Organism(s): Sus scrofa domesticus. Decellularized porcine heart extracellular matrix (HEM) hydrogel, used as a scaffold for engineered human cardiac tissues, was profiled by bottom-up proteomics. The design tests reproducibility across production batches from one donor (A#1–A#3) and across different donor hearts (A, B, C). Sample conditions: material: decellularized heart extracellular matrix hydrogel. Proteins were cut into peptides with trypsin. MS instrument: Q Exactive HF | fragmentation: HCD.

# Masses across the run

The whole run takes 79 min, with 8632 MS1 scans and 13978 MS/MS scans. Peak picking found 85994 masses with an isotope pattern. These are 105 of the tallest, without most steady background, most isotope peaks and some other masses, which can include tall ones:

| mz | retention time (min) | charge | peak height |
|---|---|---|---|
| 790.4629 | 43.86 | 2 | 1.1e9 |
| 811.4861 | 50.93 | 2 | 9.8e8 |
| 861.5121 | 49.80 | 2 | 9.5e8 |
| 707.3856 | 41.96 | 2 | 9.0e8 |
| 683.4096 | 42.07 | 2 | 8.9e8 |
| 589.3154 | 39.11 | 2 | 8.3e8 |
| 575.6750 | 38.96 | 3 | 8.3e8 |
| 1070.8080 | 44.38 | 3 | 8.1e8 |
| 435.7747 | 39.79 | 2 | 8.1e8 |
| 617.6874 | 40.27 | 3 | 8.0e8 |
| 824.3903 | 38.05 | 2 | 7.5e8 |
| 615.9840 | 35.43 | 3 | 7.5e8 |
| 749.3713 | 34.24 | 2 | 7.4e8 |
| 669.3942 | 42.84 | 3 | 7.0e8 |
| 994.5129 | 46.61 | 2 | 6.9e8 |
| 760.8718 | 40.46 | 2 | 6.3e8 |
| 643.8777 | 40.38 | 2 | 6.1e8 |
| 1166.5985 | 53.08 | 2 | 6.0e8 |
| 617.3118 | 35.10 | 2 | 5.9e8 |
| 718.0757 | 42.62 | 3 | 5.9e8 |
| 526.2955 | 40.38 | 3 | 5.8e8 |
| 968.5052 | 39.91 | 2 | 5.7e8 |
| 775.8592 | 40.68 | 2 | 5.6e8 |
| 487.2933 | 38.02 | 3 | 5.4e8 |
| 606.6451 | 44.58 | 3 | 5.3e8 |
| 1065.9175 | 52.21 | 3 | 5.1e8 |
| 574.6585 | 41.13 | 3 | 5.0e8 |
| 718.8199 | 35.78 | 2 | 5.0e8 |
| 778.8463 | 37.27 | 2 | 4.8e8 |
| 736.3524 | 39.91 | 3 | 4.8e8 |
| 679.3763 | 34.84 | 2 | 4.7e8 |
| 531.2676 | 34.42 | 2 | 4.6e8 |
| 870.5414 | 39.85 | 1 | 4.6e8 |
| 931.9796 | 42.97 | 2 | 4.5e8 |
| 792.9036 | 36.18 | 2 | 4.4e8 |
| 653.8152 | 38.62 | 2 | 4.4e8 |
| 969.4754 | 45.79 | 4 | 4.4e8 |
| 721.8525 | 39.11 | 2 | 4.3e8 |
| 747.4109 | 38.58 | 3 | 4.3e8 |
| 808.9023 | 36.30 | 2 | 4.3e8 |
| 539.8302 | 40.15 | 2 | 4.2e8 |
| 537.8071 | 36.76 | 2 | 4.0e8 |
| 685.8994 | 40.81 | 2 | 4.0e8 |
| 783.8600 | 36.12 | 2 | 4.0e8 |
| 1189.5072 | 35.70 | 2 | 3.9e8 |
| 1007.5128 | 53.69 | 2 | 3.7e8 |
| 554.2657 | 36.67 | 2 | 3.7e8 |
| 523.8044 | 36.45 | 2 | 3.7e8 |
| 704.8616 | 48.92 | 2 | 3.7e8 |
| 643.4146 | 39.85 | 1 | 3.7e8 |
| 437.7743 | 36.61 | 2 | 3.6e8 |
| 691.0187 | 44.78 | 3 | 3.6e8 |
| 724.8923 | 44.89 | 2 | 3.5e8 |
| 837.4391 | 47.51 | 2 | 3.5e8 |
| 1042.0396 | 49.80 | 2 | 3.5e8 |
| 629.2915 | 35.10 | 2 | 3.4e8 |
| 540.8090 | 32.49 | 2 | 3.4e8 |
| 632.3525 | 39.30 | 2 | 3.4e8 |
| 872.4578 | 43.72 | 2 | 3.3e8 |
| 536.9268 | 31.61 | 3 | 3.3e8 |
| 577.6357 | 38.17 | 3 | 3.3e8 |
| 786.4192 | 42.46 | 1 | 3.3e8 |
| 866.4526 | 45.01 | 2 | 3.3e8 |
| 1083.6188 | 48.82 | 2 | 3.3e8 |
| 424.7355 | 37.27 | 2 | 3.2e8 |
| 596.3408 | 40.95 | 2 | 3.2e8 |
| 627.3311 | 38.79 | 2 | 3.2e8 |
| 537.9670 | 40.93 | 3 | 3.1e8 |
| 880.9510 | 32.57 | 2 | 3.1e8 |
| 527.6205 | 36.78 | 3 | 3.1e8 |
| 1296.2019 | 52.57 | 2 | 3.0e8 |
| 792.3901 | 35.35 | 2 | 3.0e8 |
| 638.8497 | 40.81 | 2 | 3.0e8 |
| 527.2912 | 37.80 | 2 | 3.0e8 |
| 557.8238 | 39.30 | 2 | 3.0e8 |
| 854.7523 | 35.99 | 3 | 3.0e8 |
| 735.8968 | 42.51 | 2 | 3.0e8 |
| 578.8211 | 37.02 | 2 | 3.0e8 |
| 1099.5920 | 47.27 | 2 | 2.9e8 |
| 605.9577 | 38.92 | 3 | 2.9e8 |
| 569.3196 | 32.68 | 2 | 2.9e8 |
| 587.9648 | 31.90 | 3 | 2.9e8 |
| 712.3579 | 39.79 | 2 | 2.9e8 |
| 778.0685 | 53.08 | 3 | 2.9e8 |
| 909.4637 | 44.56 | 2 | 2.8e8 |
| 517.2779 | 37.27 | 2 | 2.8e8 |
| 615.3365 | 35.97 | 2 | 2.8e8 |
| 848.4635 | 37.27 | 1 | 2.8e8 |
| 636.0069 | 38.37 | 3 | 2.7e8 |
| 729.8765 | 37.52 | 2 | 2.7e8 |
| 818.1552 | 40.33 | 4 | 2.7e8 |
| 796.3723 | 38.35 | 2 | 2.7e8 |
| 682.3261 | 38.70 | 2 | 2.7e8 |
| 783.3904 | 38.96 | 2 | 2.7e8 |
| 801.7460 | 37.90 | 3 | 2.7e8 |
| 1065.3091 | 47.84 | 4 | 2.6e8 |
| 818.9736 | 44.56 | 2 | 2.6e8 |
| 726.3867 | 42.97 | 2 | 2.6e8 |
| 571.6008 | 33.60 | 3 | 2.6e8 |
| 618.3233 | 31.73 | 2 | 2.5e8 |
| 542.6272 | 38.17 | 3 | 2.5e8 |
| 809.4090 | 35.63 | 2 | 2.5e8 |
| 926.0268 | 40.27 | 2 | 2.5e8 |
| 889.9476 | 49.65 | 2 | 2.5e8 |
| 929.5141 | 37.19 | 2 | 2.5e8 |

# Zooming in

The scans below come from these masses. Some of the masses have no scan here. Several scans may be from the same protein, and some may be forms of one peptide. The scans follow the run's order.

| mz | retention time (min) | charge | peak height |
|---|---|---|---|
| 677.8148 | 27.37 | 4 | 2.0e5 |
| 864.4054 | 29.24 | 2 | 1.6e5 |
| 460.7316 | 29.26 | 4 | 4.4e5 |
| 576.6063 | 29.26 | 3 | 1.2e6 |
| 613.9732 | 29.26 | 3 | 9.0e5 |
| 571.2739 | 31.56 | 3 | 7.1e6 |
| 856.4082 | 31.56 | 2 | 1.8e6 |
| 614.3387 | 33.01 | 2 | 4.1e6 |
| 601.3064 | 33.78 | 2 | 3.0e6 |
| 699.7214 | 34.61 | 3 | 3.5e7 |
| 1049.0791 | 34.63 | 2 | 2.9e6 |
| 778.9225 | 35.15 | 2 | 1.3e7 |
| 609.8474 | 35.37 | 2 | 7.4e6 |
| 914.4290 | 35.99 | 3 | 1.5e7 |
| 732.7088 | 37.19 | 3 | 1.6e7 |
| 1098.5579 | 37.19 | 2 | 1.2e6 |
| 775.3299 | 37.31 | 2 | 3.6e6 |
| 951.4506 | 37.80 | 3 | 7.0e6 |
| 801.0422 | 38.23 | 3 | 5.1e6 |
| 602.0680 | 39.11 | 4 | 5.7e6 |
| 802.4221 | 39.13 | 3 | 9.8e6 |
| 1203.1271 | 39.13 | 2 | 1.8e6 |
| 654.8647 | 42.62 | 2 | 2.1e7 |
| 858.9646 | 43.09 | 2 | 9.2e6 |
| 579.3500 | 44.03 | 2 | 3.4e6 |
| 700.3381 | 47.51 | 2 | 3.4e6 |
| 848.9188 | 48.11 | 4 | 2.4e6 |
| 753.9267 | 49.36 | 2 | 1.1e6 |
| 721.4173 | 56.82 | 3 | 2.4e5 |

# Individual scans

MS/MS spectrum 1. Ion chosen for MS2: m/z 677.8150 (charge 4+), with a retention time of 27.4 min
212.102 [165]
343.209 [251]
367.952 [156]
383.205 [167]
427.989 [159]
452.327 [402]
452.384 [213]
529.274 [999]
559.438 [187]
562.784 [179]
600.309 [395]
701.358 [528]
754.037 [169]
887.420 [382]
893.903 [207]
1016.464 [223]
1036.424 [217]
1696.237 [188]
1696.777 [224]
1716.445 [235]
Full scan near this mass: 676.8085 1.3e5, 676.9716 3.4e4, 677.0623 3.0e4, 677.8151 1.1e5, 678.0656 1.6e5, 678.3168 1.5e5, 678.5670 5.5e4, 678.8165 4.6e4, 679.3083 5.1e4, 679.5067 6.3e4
Sequences that fit:
  QTPERPKEDAGPQEEEGETAGEAPR	90%
Assignments:
mz,ion
212.102,b2-H2O+
343.209,y3+
383.205,internal PER
529.274,y5+
600.309,y6+
701.358,y7+
887.420,y9+
1016.464,y10+

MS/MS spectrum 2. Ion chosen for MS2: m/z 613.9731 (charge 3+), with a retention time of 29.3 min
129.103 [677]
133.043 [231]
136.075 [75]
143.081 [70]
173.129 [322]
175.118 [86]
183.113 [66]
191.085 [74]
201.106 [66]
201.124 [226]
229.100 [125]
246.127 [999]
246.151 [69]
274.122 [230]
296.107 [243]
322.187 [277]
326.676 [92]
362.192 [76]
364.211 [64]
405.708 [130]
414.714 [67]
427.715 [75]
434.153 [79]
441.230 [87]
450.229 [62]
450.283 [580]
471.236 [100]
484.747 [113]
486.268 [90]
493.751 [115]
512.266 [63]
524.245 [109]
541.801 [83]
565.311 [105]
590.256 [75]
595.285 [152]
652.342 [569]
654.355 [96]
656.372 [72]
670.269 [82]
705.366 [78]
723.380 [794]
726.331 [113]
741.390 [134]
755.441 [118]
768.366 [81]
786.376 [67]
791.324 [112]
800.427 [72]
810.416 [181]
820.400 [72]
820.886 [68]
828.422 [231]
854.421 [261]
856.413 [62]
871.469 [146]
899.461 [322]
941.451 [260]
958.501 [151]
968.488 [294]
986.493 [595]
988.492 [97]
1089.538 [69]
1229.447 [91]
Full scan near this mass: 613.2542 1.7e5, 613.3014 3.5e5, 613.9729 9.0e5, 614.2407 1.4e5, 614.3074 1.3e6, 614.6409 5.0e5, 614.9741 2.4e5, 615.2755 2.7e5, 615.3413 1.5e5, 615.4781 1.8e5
Sequences that fit:
  SLERPASSASMASDFRK	99%
Assignments:
mz,ion
129.103,y1-H2O+
173.129,a2+
183.113,b2-H2O+
201.124,b2+
326.676,y5++
362.192,y6++
405.708,b8-H2O++
414.714,b8++
427.715,y7++
441.230,b9-H2O++
450.229,b9++
450.283,y3+
484.747,b10-H2O++
486.268,b4+
493.751,b10++
565.311,y4+
652.342,y5+
654.355,b6+
705.366,y6-H2O+
723.380,y6+
741.390,b7+
800.427,a8+
810.416,b8-H2O+
820.400,y15++
828.422,b8+
854.421,y7+
871.469,a9+
899.461,b9+
941.451,y8+
958.501,a10+
968.488,b10-H2O+
986.493,b10+

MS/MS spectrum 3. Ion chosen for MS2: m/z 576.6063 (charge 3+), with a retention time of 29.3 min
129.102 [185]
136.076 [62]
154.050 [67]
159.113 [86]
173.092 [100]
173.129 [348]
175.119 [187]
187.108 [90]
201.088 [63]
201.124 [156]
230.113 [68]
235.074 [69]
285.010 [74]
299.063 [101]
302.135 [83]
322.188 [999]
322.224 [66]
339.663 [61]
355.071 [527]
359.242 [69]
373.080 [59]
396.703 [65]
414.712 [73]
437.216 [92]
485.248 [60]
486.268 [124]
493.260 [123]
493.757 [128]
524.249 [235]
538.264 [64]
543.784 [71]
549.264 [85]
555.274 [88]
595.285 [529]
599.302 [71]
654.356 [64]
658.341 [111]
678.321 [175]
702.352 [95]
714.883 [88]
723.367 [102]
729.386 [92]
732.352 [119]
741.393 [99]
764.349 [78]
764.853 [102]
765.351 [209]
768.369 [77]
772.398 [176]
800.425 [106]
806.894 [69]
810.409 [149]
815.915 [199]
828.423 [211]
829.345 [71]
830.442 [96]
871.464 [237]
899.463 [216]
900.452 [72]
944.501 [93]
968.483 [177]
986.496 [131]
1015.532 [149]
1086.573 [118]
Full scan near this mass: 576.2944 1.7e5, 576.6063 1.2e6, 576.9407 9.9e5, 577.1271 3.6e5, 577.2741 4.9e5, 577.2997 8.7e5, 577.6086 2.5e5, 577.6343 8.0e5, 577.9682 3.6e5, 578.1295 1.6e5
Against scan 2, the neutral mass is about 112.10 Da lighter. Shared peaks include scan 2's b4+, b6+, b7+, b8+, b8++, b9+, b10+ and b10++. Shifted by that mass, divided by the ion's charge: scan 2's y8+ to 829.345 (y7+ here), y15++ to 764.349 (y14++ here).
Sequences that fit:
  SLERPASSASM[Oxidation]ASDFR	99%
Assignments:
mz,ion
173.129,a2+
175.119,y1+
201.124,b2+
235.074,internal SM[Oxidation]
322.188,y2+
414.712,b8++
437.216,y3+
486.268,b4+
493.757,b10++
524.249,y4+
555.274,precursor-CH4SO+++
595.285,y5+
654.356,b6+
678.321,y6-CH4SO+
732.352,y14-CH4SO++
741.393,b7+
764.349,y14++
764.853,y14++ 13C
765.351,y7-CH4SO+
800.425,a8+
810.409,b8-H2O+
828.423,b8+
829.345,y7+
871.464,a9+
899.463,b9+
968.483,b10-H2O+
986.496,b10+
Apparently also in the isolation window: VSDLTQAANKNNDALR (3+), giving b2+ 187.108, b3+ 302.135, y3+ 359.242, y6+ 702.352, y9+ 1015.532, y10+ 1086.573

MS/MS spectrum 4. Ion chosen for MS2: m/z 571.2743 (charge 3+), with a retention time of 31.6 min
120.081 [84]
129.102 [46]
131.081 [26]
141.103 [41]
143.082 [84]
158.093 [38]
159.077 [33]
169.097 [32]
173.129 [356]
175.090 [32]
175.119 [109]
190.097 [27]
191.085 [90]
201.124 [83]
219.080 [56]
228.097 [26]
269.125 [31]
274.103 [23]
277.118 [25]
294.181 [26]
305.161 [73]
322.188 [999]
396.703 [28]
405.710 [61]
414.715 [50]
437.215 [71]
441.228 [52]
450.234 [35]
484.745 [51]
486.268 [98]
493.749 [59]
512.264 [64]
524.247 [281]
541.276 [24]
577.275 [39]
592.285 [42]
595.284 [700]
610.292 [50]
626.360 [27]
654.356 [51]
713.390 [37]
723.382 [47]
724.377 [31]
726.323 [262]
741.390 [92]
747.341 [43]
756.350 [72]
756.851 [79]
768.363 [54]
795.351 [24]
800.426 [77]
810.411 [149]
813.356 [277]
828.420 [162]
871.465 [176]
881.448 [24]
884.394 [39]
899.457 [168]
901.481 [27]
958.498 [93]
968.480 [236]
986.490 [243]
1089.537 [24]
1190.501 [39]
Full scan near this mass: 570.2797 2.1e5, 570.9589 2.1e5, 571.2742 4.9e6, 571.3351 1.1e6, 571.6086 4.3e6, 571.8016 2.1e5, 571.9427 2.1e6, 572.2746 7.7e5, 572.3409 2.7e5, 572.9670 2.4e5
Against scan 3, the neutral mass is about 16.00 Da lighter. Recurring here: that scan's b9+, b10+, b10++, y1+, y2+, y3+, y4+ and y5+. Shifted by that mass, divided by the ion's charge: scan 3's y7+ to 813.356, y14++ to 756.350.
Sequences that fit:
  SLERPASSASMASDFR	99%
Assignments:
mz,ion
120.081,imm(F)
131.081,internal AS-CO
141.103,internal PA-CO
158.093,y1-NH3+
159.077,internal AS
169.097,internal PA
173.129,a2+
175.119,y1+
191.085,internal SM-CO
201.124,b2+
219.080,internal SM
274.103,internal ASD
305.161,y2-NH3+
322.188,y2+
405.710,b8-H2O++
414.715,b8++
437.215,y3+
441.228,b9-H2O++
450.234,b9++
484.745,b10-H2O++
486.268,b4+
493.749,b10++
524.247,y4+
577.275,y5-H2O+
595.284,y5+
626.360,a6+
654.356,b6+
713.390,a7+
723.382,b7-H2O+
726.323,y6+
741.390,b7+
747.341,y14-H2O++
756.350,y14++
756.851,y14++ 13C
795.351,y7-H2O+
800.426,a8+
810.411,b8-H2O+
813.356,y7+
828.420,b8+
871.465,a9+
881.448,b9-H2O+
884.394,y8+
899.457,b9+
958.498,a10+
968.480,b10-H2O+
986.490,b10+

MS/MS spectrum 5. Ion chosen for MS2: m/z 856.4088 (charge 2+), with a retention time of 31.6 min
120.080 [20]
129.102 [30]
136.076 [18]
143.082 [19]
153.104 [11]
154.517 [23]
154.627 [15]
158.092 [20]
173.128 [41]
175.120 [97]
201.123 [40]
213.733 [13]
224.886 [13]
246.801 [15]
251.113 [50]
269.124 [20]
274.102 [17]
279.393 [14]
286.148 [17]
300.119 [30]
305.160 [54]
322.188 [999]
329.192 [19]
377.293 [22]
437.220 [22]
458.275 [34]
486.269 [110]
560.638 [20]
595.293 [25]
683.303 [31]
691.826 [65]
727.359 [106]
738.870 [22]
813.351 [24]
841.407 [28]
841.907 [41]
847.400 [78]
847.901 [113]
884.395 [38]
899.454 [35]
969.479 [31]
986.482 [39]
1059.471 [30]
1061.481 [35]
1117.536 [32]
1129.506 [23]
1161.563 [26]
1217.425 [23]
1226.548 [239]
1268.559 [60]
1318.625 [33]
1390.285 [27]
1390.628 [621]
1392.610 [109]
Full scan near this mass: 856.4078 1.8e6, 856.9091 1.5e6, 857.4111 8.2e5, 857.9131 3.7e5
The same neutral mass as scan 4, at another charge and at about the same time. Shared peaks include scan 4's b9+, b10+, y1+, y2+, y3+, y5+, y7+ and y8+.
Sequences that fit:
  SLERPASSASMASDFR	99%
Assignments:
mz,ion
120.080,imm(F)
158.092,y1-NH3+
173.128,a2+
175.120,y1+
201.123,b2+
274.102,internal ASD
305.160,y2-NH3+
322.188,y2+
437.220,y3+
458.275,a4+
486.269,b4+
595.293,y5+
683.303,y13-NH3++
691.826,y13++
813.351,y7+
847.400,precursor-H2O++
847.901,precursor-NH3++
884.395,y8+
899.454,b9+
969.479,b10-NH3+
986.482,b10+
1117.536,b11+
1129.506,y11+
1226.548,y12+
1390.628,b14+

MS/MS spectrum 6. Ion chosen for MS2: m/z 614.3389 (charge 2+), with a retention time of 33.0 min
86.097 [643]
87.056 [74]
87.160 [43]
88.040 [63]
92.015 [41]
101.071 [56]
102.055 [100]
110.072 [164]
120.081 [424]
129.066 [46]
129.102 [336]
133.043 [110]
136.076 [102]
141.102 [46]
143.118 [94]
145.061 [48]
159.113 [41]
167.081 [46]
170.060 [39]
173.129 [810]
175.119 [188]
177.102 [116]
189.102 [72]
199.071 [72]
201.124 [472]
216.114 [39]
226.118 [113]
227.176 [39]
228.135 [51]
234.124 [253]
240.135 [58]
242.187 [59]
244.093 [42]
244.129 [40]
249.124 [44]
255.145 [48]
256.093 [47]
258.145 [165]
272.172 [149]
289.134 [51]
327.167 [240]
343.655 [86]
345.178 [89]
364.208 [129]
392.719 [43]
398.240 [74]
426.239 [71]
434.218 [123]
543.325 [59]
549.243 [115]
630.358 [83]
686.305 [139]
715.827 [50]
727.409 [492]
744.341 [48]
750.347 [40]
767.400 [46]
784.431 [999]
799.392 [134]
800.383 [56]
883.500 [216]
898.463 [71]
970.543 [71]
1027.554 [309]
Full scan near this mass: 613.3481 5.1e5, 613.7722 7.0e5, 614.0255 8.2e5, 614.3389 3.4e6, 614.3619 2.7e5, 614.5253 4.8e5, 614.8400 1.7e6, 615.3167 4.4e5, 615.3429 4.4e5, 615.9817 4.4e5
Sequences that fit:
  SLGSVGPSGTLPR	99%
Assignments:
mz,ion
86.097,imm(L/I)
145.061,internal GS
173.129,a2+
175.119,y1+
201.124,b2+
226.118,internal GSV-H2O
240.135,b3-H2O+
244.129,internal GSV
255.145,y2-NH3+
258.145,b3+
272.172,y2+
327.167,b4-H2O+
345.178,b4+
364.208,y7++
392.719,y8++
426.239,b5-H2O+
543.325,y5+
630.358,y6+
727.409,y7+
767.400,y8-NH3+
784.431,y8+
883.500,y9+
1027.554,y11+

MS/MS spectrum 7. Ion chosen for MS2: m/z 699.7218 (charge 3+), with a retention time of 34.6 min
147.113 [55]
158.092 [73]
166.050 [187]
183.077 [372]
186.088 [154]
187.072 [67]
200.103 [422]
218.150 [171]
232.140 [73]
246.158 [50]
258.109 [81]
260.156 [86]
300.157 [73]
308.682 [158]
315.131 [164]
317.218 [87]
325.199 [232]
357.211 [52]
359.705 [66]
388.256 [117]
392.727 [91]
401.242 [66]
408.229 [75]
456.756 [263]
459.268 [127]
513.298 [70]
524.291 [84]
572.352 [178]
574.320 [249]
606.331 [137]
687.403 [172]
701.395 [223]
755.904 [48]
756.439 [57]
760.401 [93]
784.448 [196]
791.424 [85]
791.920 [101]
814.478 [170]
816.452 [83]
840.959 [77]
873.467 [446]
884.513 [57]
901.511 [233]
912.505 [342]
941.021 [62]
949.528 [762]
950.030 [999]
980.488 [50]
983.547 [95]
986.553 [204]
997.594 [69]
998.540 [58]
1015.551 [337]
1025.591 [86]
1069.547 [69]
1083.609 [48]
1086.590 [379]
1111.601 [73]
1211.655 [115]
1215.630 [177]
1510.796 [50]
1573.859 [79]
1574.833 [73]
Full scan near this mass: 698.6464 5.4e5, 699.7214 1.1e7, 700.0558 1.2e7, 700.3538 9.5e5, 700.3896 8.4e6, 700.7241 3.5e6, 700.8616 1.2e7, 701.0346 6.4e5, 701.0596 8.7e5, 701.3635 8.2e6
Sequences that fit:
  AQPARPPPPAQLGEIGEAVAK	99%
Assignments:
mz,ion
147.113,y1+
183.077,b2-NH3+
187.072,internal GE
200.103,b2+
218.150,y2+
258.109,internal GEA
300.157,internal LGE
317.218,y3+
325.199,internal PAR
359.705,b7++
388.256,y4+
408.229,b8++
456.756,b9++
524.291,b5+
574.320,y6+
687.403,y7+
816.452,y8+
873.467,y9+
884.513,a9+
912.505,b9+
941.021,y19-NH3++
949.528,y19++
950.030,y19++ 13C
983.547,b10+
986.553,y10+
1083.609,a11+
1111.601,b11+
1573.859,y16+

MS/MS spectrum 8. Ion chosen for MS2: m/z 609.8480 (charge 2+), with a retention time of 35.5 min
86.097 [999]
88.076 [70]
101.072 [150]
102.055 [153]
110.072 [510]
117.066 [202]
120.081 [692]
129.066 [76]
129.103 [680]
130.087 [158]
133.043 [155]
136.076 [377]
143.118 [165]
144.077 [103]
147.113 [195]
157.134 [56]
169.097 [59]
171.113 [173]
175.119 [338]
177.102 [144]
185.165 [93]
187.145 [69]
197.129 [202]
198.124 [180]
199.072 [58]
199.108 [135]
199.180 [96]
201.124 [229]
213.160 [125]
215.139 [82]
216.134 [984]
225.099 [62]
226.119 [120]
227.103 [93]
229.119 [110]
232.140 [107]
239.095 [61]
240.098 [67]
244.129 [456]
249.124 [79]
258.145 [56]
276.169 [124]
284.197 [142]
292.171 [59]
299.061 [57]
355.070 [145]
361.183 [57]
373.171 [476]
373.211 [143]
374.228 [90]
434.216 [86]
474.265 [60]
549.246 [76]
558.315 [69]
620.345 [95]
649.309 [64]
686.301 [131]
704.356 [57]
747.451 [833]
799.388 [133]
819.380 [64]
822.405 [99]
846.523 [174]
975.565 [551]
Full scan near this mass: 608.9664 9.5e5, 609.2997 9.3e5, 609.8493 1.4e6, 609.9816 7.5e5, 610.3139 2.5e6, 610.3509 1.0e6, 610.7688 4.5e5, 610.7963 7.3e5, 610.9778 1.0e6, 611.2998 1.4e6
Sequences that fit:
  [Carbamidomethyl]-SVEVPSFLKR	35%
Assignments:
mz,ion
86.097,imm(L/I)
102.055,imm(E)
117.066,a1+
120.081,imm(F)
175.119,y1+
197.129,internal VP
201.124,internal VE-CO
216.134,a2+
226.119,b2-H2O+
229.119,internal VE
244.129,b2+
373.171,b3+
374.228,y6++
747.451,y6+
846.523,y7+
975.565,y8+

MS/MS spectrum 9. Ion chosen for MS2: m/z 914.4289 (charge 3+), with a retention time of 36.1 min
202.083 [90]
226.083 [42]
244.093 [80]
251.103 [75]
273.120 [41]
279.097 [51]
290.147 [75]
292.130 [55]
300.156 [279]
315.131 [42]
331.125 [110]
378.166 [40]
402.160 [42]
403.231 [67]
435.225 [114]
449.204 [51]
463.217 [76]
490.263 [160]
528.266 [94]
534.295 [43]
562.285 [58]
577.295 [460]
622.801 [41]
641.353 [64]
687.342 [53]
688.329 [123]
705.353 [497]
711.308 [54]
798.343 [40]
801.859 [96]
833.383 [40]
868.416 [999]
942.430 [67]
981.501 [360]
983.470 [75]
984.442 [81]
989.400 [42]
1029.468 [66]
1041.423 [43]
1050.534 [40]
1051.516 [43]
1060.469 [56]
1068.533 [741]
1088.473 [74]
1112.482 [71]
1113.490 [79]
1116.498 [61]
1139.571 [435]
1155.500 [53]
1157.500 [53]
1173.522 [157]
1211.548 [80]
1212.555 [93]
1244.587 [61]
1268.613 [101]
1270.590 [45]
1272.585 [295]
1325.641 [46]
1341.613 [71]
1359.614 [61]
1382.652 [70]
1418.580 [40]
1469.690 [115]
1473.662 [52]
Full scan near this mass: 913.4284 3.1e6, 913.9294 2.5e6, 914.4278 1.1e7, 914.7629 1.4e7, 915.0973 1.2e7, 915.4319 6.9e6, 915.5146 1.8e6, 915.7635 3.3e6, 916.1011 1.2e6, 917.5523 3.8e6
Sequences that fit:
  ALDYVQDHSSGVSNEASLYQSSIDR	99%
Assignments:
mz,ion
202.083,internal SN
244.093,internal QD
251.103,internal DY-CO
273.120,y2-NH3+
279.097,internal DY
290.147,y2+
292.130,internal YQ
300.156,b3+
315.131,internal NEA
331.125,internal SNE
378.166,internal DYV
402.160,internal SNEA
403.231,y3+
435.225,a4+
463.217,b4+
490.263,y4+
534.295,a5+
562.285,b5+
577.295,y5+
687.342,y6-H2O+
688.329,y6-NH3+
705.353,y6+
801.859,b15++
868.416,y7+
942.430,b8+
981.501,y8+
1029.468,b9+
1051.516,y9-NH3+
1068.533,y9+
1116.498,b10+
1139.571,y10+
1155.500,b11-H2O+
1173.522,b11+
1212.555,y22-H2O++
1244.587,a12+
1268.613,y11+
1272.585,b12+
1341.613,b13-H2O+
1359.614,b13+
1382.652,y12+
1469.690,y13+
1473.662,b14+

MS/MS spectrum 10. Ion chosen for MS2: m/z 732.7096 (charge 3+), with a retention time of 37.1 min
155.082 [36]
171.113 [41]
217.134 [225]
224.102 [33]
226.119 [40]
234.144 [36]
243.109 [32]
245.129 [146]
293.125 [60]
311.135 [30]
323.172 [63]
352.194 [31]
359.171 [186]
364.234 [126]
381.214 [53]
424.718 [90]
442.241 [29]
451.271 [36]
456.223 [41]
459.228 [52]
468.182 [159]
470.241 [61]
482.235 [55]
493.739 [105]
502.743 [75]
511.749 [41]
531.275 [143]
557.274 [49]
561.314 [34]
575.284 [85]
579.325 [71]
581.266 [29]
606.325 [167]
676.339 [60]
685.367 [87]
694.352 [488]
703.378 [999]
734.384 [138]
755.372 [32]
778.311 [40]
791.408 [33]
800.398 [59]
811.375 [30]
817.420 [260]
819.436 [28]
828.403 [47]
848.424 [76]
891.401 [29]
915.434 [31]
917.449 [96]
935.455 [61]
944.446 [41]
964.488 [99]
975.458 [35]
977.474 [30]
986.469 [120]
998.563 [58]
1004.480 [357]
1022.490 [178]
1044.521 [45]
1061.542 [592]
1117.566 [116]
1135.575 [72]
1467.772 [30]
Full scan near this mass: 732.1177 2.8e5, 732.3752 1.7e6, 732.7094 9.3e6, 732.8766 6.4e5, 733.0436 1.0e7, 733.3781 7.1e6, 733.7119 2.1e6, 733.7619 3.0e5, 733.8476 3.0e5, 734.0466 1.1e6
Sequences that fit:
  LIHSQDPGSSIPFNPPQFSK	99%
Assignments:
mz,ion
155.082,internal PG
217.134,b4-H2O++
226.119,internal PQ
234.144,y2+
245.129,internal PF
323.172,internal PPQ
352.194,y6++
359.171,internal PFN
364.234,b3+
381.214,y3+
424.718,b8++
451.271,b4+
456.223,internal PFNP
459.228,b9-H2O++
468.182,internal HSQD
470.241,internal PPQF
502.743,b10-H2O++
511.749,b10++
531.275,y9++
557.274,internal PPQFS
561.314,b5-H2O+
579.325,b5+
606.325,y5+
676.339,b6-H2O+
685.367,y6-H2O+
694.352,b6+
703.378,y6+
791.408,b7+
800.398,y7-NH3+
817.420,y7+
848.424,b8+
917.449,b9-H2O+
935.455,b9+
964.488,y8+
1004.480,b10-H2O+
1022.490,b10+
1044.521,y9-NH3+
1061.542,y9+
1117.566,b11-H2O+
1135.575,b11+

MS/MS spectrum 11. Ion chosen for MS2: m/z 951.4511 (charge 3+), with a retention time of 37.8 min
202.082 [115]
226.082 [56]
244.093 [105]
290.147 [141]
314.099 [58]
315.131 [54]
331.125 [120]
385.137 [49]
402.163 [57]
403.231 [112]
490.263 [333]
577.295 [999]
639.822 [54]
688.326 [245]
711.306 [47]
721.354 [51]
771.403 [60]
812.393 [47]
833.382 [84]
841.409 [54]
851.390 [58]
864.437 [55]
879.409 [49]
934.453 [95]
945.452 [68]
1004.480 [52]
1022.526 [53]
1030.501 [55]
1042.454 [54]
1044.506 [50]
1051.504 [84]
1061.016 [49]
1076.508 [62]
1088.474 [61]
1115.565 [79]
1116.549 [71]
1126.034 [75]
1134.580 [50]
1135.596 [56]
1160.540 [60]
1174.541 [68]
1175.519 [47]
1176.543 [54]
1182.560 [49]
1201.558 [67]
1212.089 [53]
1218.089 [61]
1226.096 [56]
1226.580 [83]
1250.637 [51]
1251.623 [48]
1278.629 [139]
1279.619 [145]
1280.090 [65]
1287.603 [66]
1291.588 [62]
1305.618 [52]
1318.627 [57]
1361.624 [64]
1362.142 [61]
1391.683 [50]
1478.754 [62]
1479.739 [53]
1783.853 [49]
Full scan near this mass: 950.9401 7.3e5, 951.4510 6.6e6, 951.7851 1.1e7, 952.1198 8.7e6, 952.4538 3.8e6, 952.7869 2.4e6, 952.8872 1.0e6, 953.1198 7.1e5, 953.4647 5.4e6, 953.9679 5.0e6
Sequences that fit:
  KALDYVQDHSSGVSNEASLYQ[Ammonia-loss]SSIDR	40%
Assignments:
mz,ion
290.147,y2+
315.131,internal NEA
331.125,internal SNE
402.163,internal SNEA
403.231,y3+
490.263,y4+
577.295,y5+
688.326,y6+
833.382,y7-H2O+
851.390,y7+
945.452,precursor-H2O+++
1051.504,y9+
1226.580,b11-H2O+

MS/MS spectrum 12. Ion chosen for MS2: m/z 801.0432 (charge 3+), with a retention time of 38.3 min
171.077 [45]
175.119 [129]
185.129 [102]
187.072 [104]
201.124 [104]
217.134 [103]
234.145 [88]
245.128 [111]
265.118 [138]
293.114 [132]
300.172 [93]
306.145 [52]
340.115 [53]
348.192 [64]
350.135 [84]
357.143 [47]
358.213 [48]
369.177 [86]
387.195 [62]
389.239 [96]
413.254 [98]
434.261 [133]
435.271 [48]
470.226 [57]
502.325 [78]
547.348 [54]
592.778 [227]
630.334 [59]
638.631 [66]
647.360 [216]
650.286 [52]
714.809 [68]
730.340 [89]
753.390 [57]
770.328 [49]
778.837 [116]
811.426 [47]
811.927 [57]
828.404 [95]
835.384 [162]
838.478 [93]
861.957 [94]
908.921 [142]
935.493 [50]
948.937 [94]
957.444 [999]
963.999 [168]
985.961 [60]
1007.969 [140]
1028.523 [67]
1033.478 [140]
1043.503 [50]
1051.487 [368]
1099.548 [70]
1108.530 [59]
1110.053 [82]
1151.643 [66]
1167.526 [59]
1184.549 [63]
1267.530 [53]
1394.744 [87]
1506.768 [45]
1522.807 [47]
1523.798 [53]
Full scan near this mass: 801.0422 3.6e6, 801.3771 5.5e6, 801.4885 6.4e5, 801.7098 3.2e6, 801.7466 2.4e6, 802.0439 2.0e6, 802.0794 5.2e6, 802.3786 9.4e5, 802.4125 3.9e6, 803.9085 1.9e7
Sequences that fit:
  ADISTPFLQEDYMQDSQTRR	99%
Assignments:
mz,ion
175.119,y1+
187.072,b2+
201.124,internal IS
217.134,internal PF-CO
245.128,internal PF
358.213,internal PFL
369.177,b4-H2O+
470.226,b5-H2O+
592.778,y9++
630.334,y5-NH3+
647.360,y5+
650.286,y10++
714.809,y11++
730.340,internal PFLQED
770.328,y12-NH3++
778.837,y12++
835.384,y13++
908.921,y14++
948.937,y15-NH3++
957.444,y15++
1007.969,y16++
1051.487,y17++
1167.526,y9-NH3+
1184.549,y9+
Apparently also in the isolation window: AIYEGFTVQNEANKYQISLSK (3+), giving b2+ 185.129, y2+ 234.145, b3+ 348.192, y4+ 434.261, y5+ 547.348, y10+ 1151.643

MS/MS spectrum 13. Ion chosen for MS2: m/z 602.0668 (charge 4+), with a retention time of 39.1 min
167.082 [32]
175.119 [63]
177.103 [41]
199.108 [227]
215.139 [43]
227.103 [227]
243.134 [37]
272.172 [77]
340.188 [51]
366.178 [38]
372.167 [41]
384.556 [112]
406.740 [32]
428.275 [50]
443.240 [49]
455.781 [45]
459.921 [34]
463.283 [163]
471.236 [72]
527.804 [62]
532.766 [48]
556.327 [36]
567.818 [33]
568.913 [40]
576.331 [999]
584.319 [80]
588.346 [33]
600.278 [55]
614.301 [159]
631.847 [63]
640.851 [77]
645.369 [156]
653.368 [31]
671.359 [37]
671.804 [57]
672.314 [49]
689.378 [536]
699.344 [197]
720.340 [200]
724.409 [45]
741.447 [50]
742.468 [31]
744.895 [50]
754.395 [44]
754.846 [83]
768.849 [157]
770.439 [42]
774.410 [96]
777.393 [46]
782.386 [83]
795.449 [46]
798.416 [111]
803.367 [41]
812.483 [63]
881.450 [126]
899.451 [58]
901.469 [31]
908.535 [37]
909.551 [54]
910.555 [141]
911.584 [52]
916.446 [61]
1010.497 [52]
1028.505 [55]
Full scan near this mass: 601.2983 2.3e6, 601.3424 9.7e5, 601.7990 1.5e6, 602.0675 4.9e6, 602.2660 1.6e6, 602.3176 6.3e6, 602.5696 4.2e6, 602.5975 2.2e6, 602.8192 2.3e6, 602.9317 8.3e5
Sequences that fit:
  VSFHLDVTEPEPELAALERPR	99%
Assignments:
mz,ion
175.119,y1+
199.108,internal EP-CO
215.139,internal EL-CO
227.103,internal EP
243.134,internal EL
272.172,y2+
340.188,internal PEL
366.178,internal HLD
372.167,internal SFH
384.556,y10+++
406.740,y7++
428.275,y3+
443.240,a4+
459.921,y12+++
463.283,y8++
471.236,b4+
527.804,y9++
556.327,a5+
567.818,y10-NH3++
576.331,y10++
584.319,b5+
631.847,y11-H2O++
640.851,y11++
653.368,y5-NH3+
689.378,y12++
699.344,b6+
724.409,y6-NH3+
744.895,y13-H2O++
795.449,y7-NH3+
798.416,b7+
881.450,b8-H2O+
908.535,y8-NH3+
1010.497,b9-H2O+
1028.505,b9+

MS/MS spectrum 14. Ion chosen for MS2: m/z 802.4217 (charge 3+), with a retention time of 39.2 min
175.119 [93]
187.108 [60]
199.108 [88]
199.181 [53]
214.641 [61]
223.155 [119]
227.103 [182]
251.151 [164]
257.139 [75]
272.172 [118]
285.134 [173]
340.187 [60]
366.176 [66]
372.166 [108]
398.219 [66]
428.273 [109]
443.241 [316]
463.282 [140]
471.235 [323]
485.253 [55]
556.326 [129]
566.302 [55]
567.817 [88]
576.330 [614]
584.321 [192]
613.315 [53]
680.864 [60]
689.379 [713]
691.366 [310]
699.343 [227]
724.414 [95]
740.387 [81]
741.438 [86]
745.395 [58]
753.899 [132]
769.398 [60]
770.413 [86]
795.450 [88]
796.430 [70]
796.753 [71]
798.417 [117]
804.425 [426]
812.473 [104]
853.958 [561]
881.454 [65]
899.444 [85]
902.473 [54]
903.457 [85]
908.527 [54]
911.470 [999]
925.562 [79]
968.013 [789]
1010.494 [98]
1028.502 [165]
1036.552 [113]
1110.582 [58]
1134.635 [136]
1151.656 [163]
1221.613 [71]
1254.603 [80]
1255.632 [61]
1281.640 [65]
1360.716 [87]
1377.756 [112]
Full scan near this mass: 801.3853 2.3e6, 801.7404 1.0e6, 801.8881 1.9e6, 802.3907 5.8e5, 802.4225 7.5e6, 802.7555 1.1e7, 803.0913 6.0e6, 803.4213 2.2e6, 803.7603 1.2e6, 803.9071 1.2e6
The same neutral mass as scan 13, in a different charge state and at about the same time. Shared peaks include that scan's b7+, b9+, y1+, y2+, y3+, y8++, y10++ and y12++.
Sequences that fit:
  VSFHLDVTEPEPELAALERPR	99%
Assignments:
mz,ion
175.119,y1+
187.108,b2+
199.108,internal EP-CO
214.641,y3++
223.155,internal HL-CO
227.103,internal EP
251.151,internal HL
257.139,internal FH-CO
272.172,y2+
285.134,internal FH
340.187,internal PEL
366.176,internal HLD
372.166,internal SFH
398.219,internal FHL
428.273,y3+
443.241,a4+
463.282,y8++
471.235,b4+
485.253,internal SFHL
556.326,a5+
567.817,y10-NH3++
576.330,y10++
584.321,b5+
680.864,y12-NH3++
689.379,y12++
691.366,y18+++
699.343,b6+
724.414,y6-NH3+
740.387,y19+++
741.438,y6+
753.899,y13++
769.398,y20+++
795.450,y7-NH3+
796.753,precursor-NH3+++
798.417,b7+
804.425,y14++
812.473,y7+
853.958,y15++
881.454,b8-H2O+
902.473,y16-H2O++
908.527,y8-NH3+
911.470,y16++
925.562,y8+
968.013,y17++
1010.494,b9-H2O+
1028.502,b9+
1036.552,y18++
1134.635,y10-NH3+
1151.656,y10+
1254.603,b11+
1360.716,y12-NH3+
1377.756,y12+

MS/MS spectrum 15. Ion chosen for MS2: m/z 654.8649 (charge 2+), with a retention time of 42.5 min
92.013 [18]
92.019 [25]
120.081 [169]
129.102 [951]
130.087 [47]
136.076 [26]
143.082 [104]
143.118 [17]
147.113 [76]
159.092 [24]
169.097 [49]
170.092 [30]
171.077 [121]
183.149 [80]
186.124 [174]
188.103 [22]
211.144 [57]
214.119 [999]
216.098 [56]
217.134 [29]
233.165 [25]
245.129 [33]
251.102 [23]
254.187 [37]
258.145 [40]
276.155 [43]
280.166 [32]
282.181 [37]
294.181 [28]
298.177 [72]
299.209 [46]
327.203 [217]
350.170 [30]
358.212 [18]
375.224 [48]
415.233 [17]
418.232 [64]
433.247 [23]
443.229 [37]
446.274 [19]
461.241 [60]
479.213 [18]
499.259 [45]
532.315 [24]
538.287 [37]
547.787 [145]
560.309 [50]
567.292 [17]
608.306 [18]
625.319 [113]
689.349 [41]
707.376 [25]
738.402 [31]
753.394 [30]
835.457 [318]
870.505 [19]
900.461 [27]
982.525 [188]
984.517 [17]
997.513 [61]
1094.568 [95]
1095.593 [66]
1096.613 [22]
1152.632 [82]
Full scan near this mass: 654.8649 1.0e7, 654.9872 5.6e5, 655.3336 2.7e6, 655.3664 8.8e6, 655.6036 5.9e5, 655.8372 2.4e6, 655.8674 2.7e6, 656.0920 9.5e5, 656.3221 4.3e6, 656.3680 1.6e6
Sequences that fit:
  [Carbamidomethyl]-VGIFPISYVEK	85%
Assignments:
mz,ion
120.081,imm(F)
129.102,a1+
130.087,y1-NH3+
136.076,imm(Y)
147.113,y1+
183.149,internal PI-CO
186.124,a2+
211.144,internal PI
214.119,b2+
217.134,internal FP-CO
245.129,internal FP
251.102,internal SY
258.145,y2-H2O+
276.155,y2+
280.166,internal PIS-H2O
298.177,internal PIS
299.209,a3+
327.203,b3+
350.170,internal SYV
358.212,internal IFP
375.224,y3+
415.233,internal GIFP
418.232,y7++
461.241,internal PISY
479.213,internal SYVE
538.287,y4+
560.309,internal PISYV
625.319,y5+
689.349,internal PISYVE
738.402,y6+
835.457,y7+
982.525,y8+
1152.632,y10+

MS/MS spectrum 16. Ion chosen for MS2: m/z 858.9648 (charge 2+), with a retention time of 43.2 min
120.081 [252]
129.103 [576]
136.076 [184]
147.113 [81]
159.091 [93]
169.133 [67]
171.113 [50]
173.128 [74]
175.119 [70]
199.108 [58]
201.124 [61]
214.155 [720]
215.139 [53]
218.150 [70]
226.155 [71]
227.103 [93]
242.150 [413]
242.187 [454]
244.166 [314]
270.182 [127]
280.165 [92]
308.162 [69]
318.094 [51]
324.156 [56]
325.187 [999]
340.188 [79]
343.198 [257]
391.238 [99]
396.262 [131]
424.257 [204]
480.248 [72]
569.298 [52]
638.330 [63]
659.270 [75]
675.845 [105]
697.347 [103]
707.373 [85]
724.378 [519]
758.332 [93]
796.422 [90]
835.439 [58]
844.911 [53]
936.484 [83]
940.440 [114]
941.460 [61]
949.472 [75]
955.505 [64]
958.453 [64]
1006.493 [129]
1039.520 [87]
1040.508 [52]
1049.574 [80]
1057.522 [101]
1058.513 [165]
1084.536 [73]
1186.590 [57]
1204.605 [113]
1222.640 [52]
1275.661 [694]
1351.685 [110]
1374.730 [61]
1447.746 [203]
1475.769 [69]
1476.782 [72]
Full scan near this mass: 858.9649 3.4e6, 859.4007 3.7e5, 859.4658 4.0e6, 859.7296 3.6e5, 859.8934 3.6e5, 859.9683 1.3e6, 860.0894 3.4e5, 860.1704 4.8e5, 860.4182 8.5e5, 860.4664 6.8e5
Sequences that fit: unassigned

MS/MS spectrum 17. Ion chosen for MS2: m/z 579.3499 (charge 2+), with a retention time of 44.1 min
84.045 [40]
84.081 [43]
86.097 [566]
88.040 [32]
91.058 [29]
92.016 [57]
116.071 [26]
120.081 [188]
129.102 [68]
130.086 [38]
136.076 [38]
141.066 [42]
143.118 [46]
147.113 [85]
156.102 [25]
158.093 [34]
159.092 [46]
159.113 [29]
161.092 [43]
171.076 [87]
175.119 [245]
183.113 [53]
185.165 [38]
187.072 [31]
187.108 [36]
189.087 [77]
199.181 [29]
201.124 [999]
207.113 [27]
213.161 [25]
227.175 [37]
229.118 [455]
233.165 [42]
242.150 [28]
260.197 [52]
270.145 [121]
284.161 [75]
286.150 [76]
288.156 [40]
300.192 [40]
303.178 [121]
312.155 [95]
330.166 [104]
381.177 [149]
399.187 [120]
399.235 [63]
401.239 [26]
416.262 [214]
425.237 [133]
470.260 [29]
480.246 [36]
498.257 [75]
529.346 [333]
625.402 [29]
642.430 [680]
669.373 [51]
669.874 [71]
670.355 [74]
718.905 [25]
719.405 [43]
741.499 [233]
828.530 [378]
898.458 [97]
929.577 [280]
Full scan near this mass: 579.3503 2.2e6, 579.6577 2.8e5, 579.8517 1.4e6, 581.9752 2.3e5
Sequences that fit:
  DLTSVLILQR	99%
Assignments:
mz,ion
84.045,imm(Q-NH3)
86.097,imm(L/I)
88.040,a1+
158.093,y1-NH3+
159.113,internal SV-CO
161.092,internal TS-CO
171.076,internal TS-H2O
175.119,y1+
185.165,internal VL-CO
187.108,internal SV
189.087,internal TS
199.181,internal LI-CO
201.124,a2+
213.161,internal VL
227.175,internal LI
229.118,b2+
242.150,internal LQ
270.145,internal TSV-H2O
286.150,y2-NH3+
288.156,internal TSV
300.192,internal SVL
303.178,y2+
312.155,b3-H2O+
330.166,b3+
399.187,b4-H2O+
399.235,y3-NH3+
401.239,internal LTSV
416.262,y3+
498.257,b5-H2O+
529.346,y4+
625.402,y5-NH3+
642.430,y5+
741.499,y6+
828.530,y7+
929.577,y8+

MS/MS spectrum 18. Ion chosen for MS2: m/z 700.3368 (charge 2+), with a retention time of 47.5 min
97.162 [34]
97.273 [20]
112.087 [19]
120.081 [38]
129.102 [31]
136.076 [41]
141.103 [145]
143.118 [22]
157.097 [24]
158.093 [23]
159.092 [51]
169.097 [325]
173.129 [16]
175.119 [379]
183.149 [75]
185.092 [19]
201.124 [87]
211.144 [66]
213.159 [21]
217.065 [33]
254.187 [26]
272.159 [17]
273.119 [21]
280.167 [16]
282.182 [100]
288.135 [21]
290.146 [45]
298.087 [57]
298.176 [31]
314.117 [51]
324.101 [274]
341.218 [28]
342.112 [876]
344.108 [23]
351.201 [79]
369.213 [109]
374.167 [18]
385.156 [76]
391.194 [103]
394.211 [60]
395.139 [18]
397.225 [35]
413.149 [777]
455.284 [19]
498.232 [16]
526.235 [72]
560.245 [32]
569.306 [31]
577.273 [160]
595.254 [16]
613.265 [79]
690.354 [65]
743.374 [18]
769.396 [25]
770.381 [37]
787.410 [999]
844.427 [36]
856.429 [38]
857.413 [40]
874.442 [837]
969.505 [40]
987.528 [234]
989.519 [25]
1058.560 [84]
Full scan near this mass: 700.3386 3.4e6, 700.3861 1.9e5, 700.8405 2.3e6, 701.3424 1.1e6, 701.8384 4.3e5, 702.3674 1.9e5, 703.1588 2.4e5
Sequences that fit:
  C[Pyro-carbamidomethyl]TPALSPIWTDR	70%
Assignments:
mz,ion
112.087,imm(R-NH3)
141.103,internal PA-CO
157.097,internal SP-CO
158.093,y1-NH3+
159.092,imm(W)
169.097,internal PA
173.129,internal LS-CO
175.119,y1+
183.149,internal PI-CO
185.092,internal SP
201.124,internal LS
211.144,internal PI
217.065,a2+
272.159,internal ALS
273.119,y2-NH3+
280.167,internal LSP-H2O
282.182,internal PAL
288.135,internal WT
290.146,y2+
298.176,internal LSP
314.117,a3+
324.101,b3-H2O+
342.112,b3+
369.213,internal PALS
374.167,y3-NH3+
385.156,a4+
391.194,y3+
394.211,y6++
395.139,b4-H2O+
397.225,internal PIW
413.149,b4+
526.235,b5+
560.245,y4-NH3+
569.306,y10-H2O++
577.273,y4+
595.254,b6-H2O+
613.265,b6+
690.354,y5+
769.396,y6-H2O+
770.381,y6-NH3+
787.410,y6+
856.429,y7-H2O+
857.413,y7-NH3+
874.442,y7+
987.528,y8+
1058.560,y9+

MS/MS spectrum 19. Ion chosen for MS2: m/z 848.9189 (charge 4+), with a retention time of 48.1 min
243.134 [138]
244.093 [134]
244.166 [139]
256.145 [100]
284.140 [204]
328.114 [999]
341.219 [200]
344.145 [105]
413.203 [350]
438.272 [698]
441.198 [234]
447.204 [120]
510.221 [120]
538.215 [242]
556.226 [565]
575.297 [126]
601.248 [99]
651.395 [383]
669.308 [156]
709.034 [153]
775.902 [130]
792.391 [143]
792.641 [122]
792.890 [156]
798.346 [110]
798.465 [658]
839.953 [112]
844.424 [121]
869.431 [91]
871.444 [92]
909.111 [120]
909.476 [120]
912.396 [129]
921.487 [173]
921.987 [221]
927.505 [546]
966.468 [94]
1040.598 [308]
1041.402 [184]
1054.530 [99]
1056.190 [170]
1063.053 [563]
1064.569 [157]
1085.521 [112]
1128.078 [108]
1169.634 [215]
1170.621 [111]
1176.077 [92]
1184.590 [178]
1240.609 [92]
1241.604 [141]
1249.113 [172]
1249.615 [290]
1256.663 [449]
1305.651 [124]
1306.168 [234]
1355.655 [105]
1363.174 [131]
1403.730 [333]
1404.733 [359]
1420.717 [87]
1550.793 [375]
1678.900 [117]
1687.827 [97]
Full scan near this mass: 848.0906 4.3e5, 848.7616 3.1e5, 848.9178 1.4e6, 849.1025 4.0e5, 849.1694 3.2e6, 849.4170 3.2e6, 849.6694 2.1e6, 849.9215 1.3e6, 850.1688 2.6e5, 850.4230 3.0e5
Sequences that fit:
  INPDDIDLENEPWYKFFSELEFGRPPPK	99%
Assignments:
mz,ion
243.134,internal LE
244.093,internal EN
244.166,y2+
256.145,internal PW-CO
284.140,internal PW
328.114,internal PDD
341.219,y3+
344.145,internal DDI
438.272,y4+
441.198,internal PDDI
447.204,internal PWY
538.215,b5-NH3+
556.226,internal PDDID
575.297,internal PWYK
651.395,y6+
669.308,internal PDDIDL
709.034,y17+++
775.902,y13++
798.465,y7+
839.953,y14++
844.424,precursor-H2O++++
869.431,internal PWYKFF
909.111,y22+++
921.487,y15++
921.987,y15++ 13C
927.505,y8+
1040.598,y9+
1054.530,y17-NH3++
1063.053,y17++
1169.634,y10+
1176.077,y19-NH3++
1184.590,y19++
1240.609,y20-NH3++
1249.113,y20++
1249.615,y20++ 13C
1256.663,y11+
1305.651,y21++
1363.174,y22++
1403.730,y12+
1404.733,y12+ 13C
1550.793,y13+
1678.900,y14+

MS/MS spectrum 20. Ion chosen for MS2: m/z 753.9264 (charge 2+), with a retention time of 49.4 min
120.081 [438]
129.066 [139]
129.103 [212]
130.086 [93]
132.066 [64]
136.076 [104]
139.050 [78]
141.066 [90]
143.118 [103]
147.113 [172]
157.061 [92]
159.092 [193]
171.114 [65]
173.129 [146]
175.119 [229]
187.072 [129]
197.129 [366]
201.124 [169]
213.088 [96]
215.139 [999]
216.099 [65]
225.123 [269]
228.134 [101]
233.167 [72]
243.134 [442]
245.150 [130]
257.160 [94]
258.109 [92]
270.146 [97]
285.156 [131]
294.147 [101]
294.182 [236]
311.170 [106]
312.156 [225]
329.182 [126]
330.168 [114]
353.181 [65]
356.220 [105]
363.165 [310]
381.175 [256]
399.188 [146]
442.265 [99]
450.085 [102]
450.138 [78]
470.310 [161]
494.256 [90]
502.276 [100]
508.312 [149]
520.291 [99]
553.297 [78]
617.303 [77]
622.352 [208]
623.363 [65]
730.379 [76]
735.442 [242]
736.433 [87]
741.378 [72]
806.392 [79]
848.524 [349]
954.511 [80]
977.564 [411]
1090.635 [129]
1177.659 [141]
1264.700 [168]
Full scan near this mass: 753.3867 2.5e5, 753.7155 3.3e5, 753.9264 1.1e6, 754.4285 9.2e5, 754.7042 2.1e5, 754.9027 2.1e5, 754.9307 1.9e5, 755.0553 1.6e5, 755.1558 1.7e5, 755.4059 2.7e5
Sequences that fit:
  ELSSLELLNTLFK	99%
Assignments:
mz,ion
120.081,imm(F)
129.103,y1-H2O+
130.086,y1-NH3+
147.113,y1+
173.129,internal LS-CO
201.124,internal LS
215.139,a2+
216.099,internal NT
225.123,b2-H2O+
228.134,internal LN
243.134,b2+
294.182,y2+
311.170,internal LNT-H2O
312.156,b3-H2O+
329.182,internal LNT
330.168,b3+
356.220,internal LEL
399.188,b4-H2O+
442.265,internal LLNT
508.312,y4+
622.352,y5+
735.442,y6+
848.524,y7+
977.564,y8+
1090.635,y9+
1264.700,y11+

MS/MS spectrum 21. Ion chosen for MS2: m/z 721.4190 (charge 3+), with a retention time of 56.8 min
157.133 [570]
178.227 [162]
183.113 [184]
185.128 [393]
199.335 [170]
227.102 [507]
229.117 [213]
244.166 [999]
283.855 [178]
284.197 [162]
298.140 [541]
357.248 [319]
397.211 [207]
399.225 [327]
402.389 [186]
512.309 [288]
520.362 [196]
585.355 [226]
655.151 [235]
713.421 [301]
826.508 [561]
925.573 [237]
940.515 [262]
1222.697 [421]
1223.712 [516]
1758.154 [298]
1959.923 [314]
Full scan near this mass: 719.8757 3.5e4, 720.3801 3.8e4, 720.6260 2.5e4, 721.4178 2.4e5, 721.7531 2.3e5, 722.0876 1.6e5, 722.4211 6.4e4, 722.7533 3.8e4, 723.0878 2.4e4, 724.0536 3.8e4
Sequences that fit:
  ALVDILSEVPEAVLQEVLPK	99%
Assignments:
mz,ion
157.133,a2+
185.128,b2+
227.102,internal PE
229.117,internal DI
244.166,y2+
284.197,b3+
298.140,internal PEA
357.248,y3+
397.211,internal VPEA
399.225,b4+
512.309,b5+
713.421,y6+
826.508,y7+
925.573,y8+
1222.697,y11+

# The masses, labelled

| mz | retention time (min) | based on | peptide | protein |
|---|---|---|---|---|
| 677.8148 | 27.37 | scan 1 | QTPERPKEDAGPQEEEGETAGEAPR | SPTB |
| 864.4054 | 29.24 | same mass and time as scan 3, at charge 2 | SLERPASSASM[Oxidation]ASDFR | Sorbin and SH3 domain containing 2 (A0A8D1EKN5) |
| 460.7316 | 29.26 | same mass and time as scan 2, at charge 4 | SLERPASSASMASDFRK | Sorbin and SH3 domain containing 2 (A0A8D1EKN5) |
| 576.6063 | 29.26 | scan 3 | SLERPASSASM[Oxidation]ASDFR | Sorbin and SH3 domain containing 2 (A0A8D1EKN5) |
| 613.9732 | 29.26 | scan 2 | SLERPASSASMASDFRK | Sorbin and SH3 domain containing 2 (A0A8D1EKN5) |
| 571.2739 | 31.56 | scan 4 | SLERPASSASMASDFR | Sorbin and SH3 domain containing 2 (A0A8D1EKN5) |
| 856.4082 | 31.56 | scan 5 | SLERPASSASMASDFR | Sorbin and SH3 domain containing 2 (A0A8D1EKN5) |
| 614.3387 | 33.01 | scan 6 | SLGSVGPSGTLPR | SH3 domain-containing protein (A0A8D0TUW5) |
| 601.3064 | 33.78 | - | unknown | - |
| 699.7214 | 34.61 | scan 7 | AQPARPPPPAQLGEIGEAVAK | Sorbin and SH3 domain containing 2 (A0A8D1EKN5) |
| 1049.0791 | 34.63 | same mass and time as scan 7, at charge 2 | AQPARPPPPAQLGEIGEAVAK | Sorbin and SH3 domain containing 2 (A0A8D1EKN5) |
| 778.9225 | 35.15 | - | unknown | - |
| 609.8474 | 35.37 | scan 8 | [Carbamidomethyl]-SVEVPSFLKR (only a guess) | Sorbin and SH3 domain containing 2 (A0A8D1EKN5), if the peptide is right |
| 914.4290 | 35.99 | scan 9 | ALDYVQDHSSGVSNEASLYQSSIDR | Sorbin and SH3 domain containing 2 (A0A8D1EKN5) |
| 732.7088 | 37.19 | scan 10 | LIHSQDPGSSIPFNPPQFSK | Sorbin and SH3 domain containing 2 (A0A8D1EKN5) |
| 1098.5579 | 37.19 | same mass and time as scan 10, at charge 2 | LIHSQDPGSSIPFNPPQFSK | Sorbin and SH3 domain containing 2 (A0A8D1EKN5) |
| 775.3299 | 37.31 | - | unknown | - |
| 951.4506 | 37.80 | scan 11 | KALDYVQDHSSGVSNEASLYQ[Ammonia-loss]SSIDR (only a guess) | Sorbin and SH3 domain containing 2 (A0A8D1EKN5), if the peptide is right |
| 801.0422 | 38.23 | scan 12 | ADISTPFLQEDYMQDSQTRR | Sorbin and SH3 domain containing 2 (A0A8D1EKN5) |
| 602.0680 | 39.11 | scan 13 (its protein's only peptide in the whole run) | VSFHLDVTEPEPELAALERPR | OBSCN (rests on one peptide) |
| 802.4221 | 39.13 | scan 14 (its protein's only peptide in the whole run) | VSFHLDVTEPEPELAALERPR | OBSCN (rests on one peptide) |
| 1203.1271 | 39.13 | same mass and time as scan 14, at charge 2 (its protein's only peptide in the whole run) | VSFHLDVTEPEPELAALERPR | OBSCN (rests on one peptide) |
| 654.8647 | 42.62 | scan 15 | [Carbamidomethyl]-VGIFPISYVEK | Sorbin and SH3 domain containing 2 (A0A8D1EKN5) |
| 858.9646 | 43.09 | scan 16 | unknown | - |
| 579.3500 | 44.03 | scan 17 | DLTSVLILQR | SPTB |
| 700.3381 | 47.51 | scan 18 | C[Pyro-carbamidomethyl]TPALSPIWTDR (uncertain) | Sorbin and SH3 domain containing 2 (A0A8D1EKN5), if the peptide is right |
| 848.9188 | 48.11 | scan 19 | INPDDIDLENEPWYKFFSELEFGRPPPK | Sorbin and SH3 domain containing 2 (A0A8D1EKN5) |
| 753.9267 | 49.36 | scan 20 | ELSSLELLNTLFK | MYBBP1A |
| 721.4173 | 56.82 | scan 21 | ALVDILSEVPEAVLQEVLPK | MYBBP1A |

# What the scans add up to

- Scans 1 and 17: 2 peptides of Spectrin beta chain (SPTB, A0A4X1UEV8). These scans cover residues 762-771 and 2184-2208 of its 2434 residues.
- Scans 2, 3, 4, 5, 7, 9, 10, 12, 15 and 19: 8 peptides of Sorbin and SH3 domain containing 2 (A0A8D1EKN5). These scans cover residues 168-187, 193-212, 589-616, 618-659, 1303-1313 and 1320-1340 of its 1432 residues. Scans 8, 11 and 18 may belong here too.
- Scans 20 and 21: 2 peptides of MYB binding protein 1a (MYBBP1A, A0A286ZYY8). These scans cover residues 184-203 and 1180-1192 of its 1594 residues.